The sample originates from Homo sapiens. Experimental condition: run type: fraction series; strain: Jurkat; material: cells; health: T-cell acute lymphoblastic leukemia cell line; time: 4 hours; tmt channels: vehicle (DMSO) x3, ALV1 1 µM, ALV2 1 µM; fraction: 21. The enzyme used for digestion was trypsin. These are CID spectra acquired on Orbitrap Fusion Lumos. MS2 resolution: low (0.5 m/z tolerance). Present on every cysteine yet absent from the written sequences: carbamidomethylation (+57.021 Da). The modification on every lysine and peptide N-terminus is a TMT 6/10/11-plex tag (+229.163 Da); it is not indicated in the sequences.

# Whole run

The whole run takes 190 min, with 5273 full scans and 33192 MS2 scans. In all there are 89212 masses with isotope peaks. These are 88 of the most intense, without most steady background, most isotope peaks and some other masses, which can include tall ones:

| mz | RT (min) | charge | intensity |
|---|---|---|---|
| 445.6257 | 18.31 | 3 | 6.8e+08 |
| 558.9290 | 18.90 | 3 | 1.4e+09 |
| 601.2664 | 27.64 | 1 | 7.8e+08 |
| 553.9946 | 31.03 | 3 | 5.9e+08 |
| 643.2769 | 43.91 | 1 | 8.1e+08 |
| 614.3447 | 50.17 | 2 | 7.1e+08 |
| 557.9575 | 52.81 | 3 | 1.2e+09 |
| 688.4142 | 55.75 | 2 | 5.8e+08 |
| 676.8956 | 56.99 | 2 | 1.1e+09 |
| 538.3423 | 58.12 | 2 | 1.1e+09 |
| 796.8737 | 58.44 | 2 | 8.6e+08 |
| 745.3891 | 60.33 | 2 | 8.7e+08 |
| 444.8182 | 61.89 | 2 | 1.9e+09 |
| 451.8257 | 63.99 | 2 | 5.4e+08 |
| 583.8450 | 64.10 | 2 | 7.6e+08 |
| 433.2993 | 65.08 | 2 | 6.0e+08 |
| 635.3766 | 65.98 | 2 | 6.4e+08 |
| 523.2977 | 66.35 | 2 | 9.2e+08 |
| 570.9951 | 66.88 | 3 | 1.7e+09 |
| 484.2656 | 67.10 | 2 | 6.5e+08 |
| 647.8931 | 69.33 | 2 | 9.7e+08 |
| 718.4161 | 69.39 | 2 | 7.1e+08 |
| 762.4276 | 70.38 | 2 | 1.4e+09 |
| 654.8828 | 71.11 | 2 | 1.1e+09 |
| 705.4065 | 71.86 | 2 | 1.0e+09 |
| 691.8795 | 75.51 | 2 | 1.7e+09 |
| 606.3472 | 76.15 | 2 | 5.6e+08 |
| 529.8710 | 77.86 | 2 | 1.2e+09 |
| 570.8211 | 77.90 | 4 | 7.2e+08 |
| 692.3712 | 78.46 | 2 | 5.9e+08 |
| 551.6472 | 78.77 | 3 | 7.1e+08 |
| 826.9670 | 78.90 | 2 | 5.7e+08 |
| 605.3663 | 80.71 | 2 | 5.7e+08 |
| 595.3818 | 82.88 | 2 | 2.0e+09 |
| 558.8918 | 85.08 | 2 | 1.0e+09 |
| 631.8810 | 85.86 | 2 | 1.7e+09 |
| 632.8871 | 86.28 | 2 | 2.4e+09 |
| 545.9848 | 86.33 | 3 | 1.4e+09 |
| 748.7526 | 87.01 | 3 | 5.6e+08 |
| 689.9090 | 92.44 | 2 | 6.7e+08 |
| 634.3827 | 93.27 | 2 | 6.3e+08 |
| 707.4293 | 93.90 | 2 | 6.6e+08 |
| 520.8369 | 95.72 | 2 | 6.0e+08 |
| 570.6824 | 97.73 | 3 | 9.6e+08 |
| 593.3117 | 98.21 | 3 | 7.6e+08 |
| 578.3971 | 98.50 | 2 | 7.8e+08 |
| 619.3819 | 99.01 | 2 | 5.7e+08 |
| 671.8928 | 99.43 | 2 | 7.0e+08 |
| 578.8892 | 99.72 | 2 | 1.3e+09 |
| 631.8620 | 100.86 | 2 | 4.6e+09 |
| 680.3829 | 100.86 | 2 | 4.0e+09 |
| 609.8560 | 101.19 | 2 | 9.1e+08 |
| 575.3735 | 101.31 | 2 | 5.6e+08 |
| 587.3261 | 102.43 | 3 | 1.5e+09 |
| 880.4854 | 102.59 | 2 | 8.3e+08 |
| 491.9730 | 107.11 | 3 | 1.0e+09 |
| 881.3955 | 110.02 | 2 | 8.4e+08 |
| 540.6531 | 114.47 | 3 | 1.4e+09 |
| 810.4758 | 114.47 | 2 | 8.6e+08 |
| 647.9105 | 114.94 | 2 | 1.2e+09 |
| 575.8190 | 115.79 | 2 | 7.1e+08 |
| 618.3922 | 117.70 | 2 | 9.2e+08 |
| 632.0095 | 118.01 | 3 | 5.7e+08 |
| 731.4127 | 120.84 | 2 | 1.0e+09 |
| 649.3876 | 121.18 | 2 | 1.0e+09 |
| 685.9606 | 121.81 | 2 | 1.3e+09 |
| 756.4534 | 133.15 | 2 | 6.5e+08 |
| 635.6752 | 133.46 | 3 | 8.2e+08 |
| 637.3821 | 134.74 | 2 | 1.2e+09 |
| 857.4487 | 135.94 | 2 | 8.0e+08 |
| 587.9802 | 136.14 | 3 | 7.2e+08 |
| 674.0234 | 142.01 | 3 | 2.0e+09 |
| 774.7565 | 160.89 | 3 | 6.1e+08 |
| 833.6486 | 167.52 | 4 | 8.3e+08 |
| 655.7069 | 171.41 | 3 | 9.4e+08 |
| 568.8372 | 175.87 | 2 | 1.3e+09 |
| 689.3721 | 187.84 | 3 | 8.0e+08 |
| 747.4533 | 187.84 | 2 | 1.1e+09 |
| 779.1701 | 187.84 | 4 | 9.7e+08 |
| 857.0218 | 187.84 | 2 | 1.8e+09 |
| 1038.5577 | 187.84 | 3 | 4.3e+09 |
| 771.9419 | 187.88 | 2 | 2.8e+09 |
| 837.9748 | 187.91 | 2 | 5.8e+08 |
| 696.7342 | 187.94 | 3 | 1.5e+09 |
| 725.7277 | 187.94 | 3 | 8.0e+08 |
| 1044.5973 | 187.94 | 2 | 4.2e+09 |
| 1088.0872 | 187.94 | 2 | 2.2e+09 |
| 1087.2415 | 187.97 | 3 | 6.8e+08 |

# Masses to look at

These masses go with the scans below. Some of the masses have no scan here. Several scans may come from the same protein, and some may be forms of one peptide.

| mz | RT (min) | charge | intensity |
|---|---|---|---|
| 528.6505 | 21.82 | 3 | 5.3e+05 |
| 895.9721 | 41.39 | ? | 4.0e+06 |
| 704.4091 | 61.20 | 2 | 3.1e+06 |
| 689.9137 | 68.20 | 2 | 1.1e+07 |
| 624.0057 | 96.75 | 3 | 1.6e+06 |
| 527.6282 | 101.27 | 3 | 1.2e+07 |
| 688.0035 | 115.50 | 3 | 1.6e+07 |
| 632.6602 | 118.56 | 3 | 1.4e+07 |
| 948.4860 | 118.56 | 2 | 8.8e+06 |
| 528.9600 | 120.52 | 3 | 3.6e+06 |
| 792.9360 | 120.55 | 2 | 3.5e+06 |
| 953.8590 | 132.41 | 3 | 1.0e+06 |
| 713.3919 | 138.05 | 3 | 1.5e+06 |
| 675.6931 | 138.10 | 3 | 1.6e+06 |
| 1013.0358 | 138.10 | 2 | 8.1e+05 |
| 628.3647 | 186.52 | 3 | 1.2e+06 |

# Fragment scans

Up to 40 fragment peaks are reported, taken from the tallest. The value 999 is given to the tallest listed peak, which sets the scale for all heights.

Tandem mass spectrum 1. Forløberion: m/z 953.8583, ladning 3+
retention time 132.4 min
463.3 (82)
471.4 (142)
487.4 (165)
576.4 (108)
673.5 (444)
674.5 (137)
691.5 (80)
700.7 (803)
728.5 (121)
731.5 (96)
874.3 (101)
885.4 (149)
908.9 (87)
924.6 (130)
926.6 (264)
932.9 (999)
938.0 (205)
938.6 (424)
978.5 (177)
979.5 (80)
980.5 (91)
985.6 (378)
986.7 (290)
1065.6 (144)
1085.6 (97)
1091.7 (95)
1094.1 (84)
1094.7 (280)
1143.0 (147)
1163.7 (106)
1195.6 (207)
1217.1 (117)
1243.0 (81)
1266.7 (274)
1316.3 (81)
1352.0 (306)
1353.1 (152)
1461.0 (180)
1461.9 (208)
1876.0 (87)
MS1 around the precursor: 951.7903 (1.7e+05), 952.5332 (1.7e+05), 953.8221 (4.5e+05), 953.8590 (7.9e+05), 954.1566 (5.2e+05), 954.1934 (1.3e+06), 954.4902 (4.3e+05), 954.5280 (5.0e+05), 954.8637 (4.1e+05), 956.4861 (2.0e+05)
Sequence: VVSSEGGRPSVDLSFQPSQPLSK (99%)
Protein: Tuberin (TSC2, P49815)
Annotated peaks:
- 463.3: y2
- 487.4: a3
- 576.4: y3
- 673.5: y4
- 674.5: y4 iso1
- 700.7: b12++
- 731.5: b5
- 874.3: b15++
- 938.0: b16++
- 985.6: y7
- 1094.1: b19++
- 1143.0: b20++
- 1217.1: y21++
- 1243.0: b22++
- 1461.0: y11

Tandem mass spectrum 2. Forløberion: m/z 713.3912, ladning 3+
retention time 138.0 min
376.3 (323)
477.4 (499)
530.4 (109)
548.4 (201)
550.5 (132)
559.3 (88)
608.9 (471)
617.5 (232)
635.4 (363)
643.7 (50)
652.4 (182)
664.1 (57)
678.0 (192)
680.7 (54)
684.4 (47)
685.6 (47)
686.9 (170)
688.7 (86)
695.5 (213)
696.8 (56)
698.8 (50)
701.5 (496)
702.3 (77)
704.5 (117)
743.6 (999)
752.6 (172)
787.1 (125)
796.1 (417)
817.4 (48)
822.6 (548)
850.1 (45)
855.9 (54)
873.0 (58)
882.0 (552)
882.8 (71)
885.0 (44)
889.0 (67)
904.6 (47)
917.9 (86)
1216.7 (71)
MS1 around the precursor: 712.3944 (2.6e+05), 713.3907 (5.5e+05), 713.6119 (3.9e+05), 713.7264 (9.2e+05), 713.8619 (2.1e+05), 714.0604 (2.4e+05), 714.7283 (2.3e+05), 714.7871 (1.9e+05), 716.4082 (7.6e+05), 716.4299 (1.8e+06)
Sequence: EDGVSEASLVSSISATK (90%)
Protein: Zinc finger and BTB domain-containing protein 12 (ZBTB12, Q9Y330)
Annotated peaks:
- 376.3: y1
- 477.4: y2
- 530.4: y3-H2O
- 548.4: y3
- 550.5: b9-H2O++
- 559.3: b9++
- 608.9: b10++
- 617.5: y4-H2O
- 635.4: y4
- 652.4: b11++
- 686.9: b12-H2O++
- 743.6: b13-H2O++
- 752.6: b13++
- 787.1: b14-H2O++
- 796.1: b14++
- 822.6: b15-H2O++
- 873.0: b16-H2O++
- 882.0: b16++
- 904.6: y7-H2O
- 1216.7: b10

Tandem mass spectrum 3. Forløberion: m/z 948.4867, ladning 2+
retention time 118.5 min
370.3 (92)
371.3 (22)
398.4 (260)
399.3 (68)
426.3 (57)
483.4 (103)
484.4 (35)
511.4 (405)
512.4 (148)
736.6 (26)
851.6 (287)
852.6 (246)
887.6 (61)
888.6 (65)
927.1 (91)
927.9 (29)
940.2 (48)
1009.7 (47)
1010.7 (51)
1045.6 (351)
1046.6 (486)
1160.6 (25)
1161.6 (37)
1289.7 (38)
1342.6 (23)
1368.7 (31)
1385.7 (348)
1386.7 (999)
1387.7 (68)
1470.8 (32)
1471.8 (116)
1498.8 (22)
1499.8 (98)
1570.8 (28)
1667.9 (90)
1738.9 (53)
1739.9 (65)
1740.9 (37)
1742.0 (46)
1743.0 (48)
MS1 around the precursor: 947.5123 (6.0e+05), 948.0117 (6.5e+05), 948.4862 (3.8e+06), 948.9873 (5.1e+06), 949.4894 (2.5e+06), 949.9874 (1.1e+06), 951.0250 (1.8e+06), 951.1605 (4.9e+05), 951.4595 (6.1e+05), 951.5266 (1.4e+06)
Sequence: PALPGADGTPFGCPPGR (90%)
Protein: Sterile alpha motif domain-containing protein 1 (SAMD1, Q6SPF0)
Annotated peaks:
- 370.3: a2
- 398.4: b2
- 399.3: b2 iso1
- 426.3: y4
- 483.4: a3
- 511.4: b3
- 512.4: b3 iso1
- 736.6: b6
- 851.6: b7
- 887.6: y8
- 1009.7: b9
- 1045.6: y10
- 1160.6: y11
- 1368.7: y14-NH3
- 1385.7: y14
- 1470.8: b13
- 1498.8: y15

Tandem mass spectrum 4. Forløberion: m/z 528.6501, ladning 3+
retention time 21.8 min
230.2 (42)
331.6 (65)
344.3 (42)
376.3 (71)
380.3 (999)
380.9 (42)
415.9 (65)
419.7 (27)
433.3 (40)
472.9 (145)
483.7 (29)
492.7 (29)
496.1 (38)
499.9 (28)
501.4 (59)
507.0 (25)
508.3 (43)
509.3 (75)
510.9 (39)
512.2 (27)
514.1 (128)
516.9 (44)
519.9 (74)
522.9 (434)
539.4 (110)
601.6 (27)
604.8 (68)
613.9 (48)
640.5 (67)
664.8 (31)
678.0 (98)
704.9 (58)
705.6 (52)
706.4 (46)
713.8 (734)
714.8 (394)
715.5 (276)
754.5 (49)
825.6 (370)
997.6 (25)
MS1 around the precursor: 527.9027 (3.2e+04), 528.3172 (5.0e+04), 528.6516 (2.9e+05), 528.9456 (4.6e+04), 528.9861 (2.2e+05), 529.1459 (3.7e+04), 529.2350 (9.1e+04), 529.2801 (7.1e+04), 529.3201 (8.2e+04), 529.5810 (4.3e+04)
Sequence: KGDANTYK (99%)
Protein: Kelch repeat and BTB domain-containing protein 4 (KBTBD4, Q9NVX7)
Annotated peaks:
- 376.3: y1
- 380.3: b3++
- 415.9: b4++
- 472.9: b5++
- 522.9: parent-H2O+++
- 539.4: y2
- 604.8: b7++
- 640.5: y3
- 754.5: y4
- 825.6: y5
- 997.6: y7

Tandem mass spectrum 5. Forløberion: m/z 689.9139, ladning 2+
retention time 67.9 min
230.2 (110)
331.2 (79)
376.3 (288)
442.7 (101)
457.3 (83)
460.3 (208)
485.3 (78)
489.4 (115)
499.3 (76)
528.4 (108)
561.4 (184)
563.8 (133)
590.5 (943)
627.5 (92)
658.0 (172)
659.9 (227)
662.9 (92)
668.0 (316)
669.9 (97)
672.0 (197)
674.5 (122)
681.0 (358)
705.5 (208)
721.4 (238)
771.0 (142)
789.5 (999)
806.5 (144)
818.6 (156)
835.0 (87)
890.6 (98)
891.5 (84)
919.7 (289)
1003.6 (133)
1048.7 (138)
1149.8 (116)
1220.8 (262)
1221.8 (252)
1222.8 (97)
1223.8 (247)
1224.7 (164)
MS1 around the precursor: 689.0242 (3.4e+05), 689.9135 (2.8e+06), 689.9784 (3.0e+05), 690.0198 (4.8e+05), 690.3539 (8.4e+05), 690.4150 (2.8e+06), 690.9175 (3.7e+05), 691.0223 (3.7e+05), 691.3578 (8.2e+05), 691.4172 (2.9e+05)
Sequence: TETIDTLK (99%)
Protein: Kinesin-like protein KIF15 (KIF15, Q9NS87)
Annotated peaks:
- 331.2: b1
- 376.3: y1
- 460.3: b2
- 489.4: y2
- 561.4: b3
- 590.5: y3
- 674.5: b4
- 681.0: parent-H2O++
- 705.5: y4
- 789.5: b5
- 818.6: y5
- 890.6: b6
- 919.7: y6
- 1003.6: b7
- 1048.7: y7

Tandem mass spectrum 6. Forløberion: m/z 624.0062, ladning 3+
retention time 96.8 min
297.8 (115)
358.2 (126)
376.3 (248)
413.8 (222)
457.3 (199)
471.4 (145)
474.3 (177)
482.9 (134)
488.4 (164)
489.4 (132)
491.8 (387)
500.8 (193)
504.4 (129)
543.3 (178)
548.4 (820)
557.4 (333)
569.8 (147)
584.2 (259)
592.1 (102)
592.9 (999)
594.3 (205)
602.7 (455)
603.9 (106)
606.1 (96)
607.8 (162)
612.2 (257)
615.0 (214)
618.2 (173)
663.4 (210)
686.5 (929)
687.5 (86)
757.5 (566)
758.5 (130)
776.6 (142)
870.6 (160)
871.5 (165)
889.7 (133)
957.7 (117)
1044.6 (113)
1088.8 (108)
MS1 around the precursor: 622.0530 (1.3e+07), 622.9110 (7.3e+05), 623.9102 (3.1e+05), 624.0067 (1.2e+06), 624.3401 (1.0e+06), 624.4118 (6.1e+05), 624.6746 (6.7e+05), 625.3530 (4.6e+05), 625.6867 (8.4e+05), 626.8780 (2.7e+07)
Sequence: NLHMTSSLAPDSLVR (99%)
Protein: Chromatin-remodeling ATPase INO80 (INO80, Q9ULG1)
Annotated peaks:
- 297.8: b3++
- 413.8: b5++
- 474.3: y4
- 491.8: b7-H2O++
- 500.8: b7++
- 548.4: b8-H2O++
- 557.4: b8++
- 592.9: b9++
- 594.3: b3
- 618.2: parent-H2O+++
- 686.5: y6
- 687.5: y6 iso1
- 757.5: y7
- 758.5: y7 iso1
- 870.6: y8
- 957.7: y9
- 1044.6: y10

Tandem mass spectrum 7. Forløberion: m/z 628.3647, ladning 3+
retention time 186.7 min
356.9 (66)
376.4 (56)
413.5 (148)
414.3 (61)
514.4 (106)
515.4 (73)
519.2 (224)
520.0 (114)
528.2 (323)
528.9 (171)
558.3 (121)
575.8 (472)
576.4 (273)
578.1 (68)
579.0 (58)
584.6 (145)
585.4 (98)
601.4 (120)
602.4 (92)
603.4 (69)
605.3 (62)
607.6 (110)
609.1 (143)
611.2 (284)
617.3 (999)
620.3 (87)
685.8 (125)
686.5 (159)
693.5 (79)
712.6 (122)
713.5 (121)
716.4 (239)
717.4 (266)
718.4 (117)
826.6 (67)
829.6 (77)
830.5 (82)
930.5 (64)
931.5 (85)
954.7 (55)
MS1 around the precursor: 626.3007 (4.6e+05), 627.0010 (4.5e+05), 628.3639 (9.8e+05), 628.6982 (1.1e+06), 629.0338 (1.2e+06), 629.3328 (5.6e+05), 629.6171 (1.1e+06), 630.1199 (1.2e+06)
Sequence: LLQQLQTLDSPELR (90%)
Protein: Tuberin (TSC2, P49815)
Annotated peaks:
- 413.5: b5++
- 514.4: y4
- 528.2: b7++
- 575.8: b8-H2O++
- 584.6: b3 or b8++
- 601.4: y5
- 685.8: b10++
- 712.6: b4
- 716.4: y6
- 829.6: y7
- 930.5: y8

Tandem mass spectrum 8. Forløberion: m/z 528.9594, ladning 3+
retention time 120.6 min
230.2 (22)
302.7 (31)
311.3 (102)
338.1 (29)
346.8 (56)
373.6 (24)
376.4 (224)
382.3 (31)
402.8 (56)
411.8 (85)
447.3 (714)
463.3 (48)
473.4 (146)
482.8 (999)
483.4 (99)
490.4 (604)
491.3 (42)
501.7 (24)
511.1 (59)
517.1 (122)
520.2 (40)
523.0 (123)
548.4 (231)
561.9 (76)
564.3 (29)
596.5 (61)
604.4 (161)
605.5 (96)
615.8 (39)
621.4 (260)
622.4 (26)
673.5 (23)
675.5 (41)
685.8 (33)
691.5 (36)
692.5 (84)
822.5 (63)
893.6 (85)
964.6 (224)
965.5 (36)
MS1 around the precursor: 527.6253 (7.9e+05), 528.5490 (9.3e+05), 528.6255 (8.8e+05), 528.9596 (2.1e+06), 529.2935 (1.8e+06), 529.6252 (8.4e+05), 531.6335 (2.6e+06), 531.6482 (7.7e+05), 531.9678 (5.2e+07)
Sequence: QVFSMAAMNK (99%)
Protein: Sterile alpha motif domain-containing protein 1 (SAMD1, Q6SPF0)
Annotated peaks:
- 311.3: y3++
- 376.4: y1
- 382.3: y5++
- 402.8: b5-H2O++
- 411.8: b5++
- 447.3: b6++
- 473.4: y2-NH3
- 482.8: b7++
- 490.4: y2
- 523.0: parent-H2O+++
- 548.4: b8++
- 596.5: b9-H2O++
- 604.4: b3
- 621.4: y3
- 622.4: y3 iso1
- 673.5: b4-H2O
- 675.5: y4-NH3
- 691.5: b4
- 692.5: y4
- 822.5: b5
- 893.6: b6
- 964.6: b7
- 965.5: b7 iso1

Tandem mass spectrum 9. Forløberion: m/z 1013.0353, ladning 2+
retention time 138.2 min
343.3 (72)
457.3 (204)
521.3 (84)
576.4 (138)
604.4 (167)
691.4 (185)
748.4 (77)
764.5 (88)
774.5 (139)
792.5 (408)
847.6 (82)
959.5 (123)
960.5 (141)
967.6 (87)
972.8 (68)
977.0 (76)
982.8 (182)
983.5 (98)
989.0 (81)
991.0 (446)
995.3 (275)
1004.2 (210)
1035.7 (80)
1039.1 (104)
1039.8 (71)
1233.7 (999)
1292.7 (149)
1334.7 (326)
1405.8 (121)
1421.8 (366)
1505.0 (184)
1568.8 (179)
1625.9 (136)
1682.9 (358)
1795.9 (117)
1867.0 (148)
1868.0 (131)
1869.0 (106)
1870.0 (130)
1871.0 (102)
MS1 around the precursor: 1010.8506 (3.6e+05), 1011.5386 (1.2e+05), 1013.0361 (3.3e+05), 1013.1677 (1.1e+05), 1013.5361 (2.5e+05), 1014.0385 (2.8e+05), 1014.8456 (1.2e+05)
Sequence: LNFSTPTSTNIVSVCR (99%)
Protein: Phosphoribosylformylglycinamidine synthase (PFAS, O15067)
Annotated peaks:
- 343.3: b1
- 457.3: b2
- 521.3: y4
- 576.4: a3
- 604.4: b3
- 691.4: b4
- 764.5: a5
- 774.5: b5-H2O
- 792.5: b5
- 847.6: y7
- 1004.2: parent-H2O++
- 1035.7: y9
- 1233.7: y11
- 1292.7: b10
- 1334.7: y12
- 1405.8: b11
- 1421.8: y13
- 1505.0: b12
- 1568.8: y14
- 1682.9: y15

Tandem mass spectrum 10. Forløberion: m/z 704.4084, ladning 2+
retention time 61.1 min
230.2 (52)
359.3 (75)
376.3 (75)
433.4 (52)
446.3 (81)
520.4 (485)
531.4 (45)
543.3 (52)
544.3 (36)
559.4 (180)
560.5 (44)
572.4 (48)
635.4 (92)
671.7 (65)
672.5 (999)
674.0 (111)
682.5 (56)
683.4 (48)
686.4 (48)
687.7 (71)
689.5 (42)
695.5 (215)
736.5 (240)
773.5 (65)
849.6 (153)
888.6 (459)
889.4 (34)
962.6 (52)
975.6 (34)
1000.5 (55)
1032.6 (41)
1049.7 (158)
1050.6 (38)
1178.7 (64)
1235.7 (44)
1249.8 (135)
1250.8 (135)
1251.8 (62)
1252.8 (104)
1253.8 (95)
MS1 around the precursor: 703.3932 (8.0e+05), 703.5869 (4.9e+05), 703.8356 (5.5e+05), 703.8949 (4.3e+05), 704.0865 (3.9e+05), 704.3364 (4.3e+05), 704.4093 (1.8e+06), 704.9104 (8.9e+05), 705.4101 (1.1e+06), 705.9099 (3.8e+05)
Sequence: ESLITDSGK (99%)
Protein: Chromatin-remodeling ATPase INO80 (INO80, Q9ULG1)
Annotated peaks:
- 376.3: y1
- 433.4: y2
- 446.3: b2
- 520.4: y3
- 531.4: a3
- 559.4: b3
- 560.5: b3 iso1
- 635.4: y4
- 672.5: b4
- 695.5: parent-H2O++
- 736.5: y5
- 773.5: b5
- 849.6: y6
- 888.6: b6
- 889.4: b6 iso1
- 962.6: y7
- 975.6: b7
- 1049.7: y8
- 1050.6: y8 iso1

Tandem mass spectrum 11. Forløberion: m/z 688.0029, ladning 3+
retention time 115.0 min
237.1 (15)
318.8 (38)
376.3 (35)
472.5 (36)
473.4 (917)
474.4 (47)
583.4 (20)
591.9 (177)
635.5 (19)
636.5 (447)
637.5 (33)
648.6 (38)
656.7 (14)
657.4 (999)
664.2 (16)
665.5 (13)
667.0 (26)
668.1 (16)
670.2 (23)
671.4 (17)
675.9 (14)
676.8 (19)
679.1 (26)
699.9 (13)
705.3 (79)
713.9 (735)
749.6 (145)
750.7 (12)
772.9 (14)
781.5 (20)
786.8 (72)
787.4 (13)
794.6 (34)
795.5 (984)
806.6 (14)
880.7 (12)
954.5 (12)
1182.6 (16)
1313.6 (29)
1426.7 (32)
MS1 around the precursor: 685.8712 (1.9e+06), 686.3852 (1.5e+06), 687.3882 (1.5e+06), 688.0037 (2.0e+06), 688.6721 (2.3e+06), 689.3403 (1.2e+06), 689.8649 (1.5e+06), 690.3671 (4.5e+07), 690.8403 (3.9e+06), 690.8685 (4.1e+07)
Sequence: FCQECNNMLYPK (99%)
Protein: DNA-directed RNA polymerase II subunit RPB9 (POLR2I, P36954)
Annotated peaks:
- 318.8: y3++
- 376.3: y1
- 473.4: y2
- 474.4: y2 iso1
- 591.9: b7++
- 636.5: y3
- 657.4: b8++
- 713.9: b9++
- 749.6: y4
- 750.7: y4 iso1
- 794.6: b4
- 795.5: b10++
- 954.5: b5
- 1182.6: b7
- 1313.6: b8
- 1426.7: b9

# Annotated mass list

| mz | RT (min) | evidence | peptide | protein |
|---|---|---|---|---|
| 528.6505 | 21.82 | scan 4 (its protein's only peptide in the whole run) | KGDANTYK | KBTBD4 (rests on one peptide) |
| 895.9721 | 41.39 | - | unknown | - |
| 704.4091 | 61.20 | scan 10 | ESLITDSGK | INO80 |
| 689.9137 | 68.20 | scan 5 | TETIDTLK | KIF15 |
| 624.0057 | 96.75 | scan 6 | NLHMTSSLAPDSLVR | INO80 |
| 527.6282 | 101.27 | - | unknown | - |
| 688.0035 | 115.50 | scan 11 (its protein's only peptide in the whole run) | FCQECNNMLYPK | POLR2I (rests on one peptide) |
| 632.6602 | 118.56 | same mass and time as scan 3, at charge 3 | PALPGADGTPFGCPPGR | SAMD1 |
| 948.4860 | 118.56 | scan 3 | PALPGADGTPFGCPPGR | SAMD1 |
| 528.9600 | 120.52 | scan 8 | QVFSMAAMNK | SAMD1 |
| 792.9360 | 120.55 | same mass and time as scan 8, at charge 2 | QVFSMAAMNK | SAMD1 |
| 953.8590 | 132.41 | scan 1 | VVSSEGGRPSVDLSFQPSQPLSK | TSC2 |
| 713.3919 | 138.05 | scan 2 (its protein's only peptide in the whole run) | EDGVSEASLVSSISATK | ZBTB12 (rests on one peptide) |
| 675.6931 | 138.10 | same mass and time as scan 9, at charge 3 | LNFSTPTSTNIVSVCR | PFAS |
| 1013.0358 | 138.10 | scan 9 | LNFSTPTSTNIVSVCR | PFAS |
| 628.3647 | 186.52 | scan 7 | LLQQLQTLDSPELR | TSC2 |

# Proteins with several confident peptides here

- Scans 1 and 7: 2 peptides of Tuberin (TSC2, P49815). These scans cover residues 368-381 and 1362-1384 of its 1807 residues.
- Scans 3 and 8: 2 peptides of Sterile alpha motif domain-containing protein 1 (SAMD1, Q6SPF0). These scans cover residues 403-412 and 436-452 of its 538 residues.
- Scans 6 and 10: 2 peptides of Chromatin-remodeling ATPase INO80 (INO80, Q9ULG1). These scans cover residues 1094-1102 and 1530-1544 of its 1556 residues.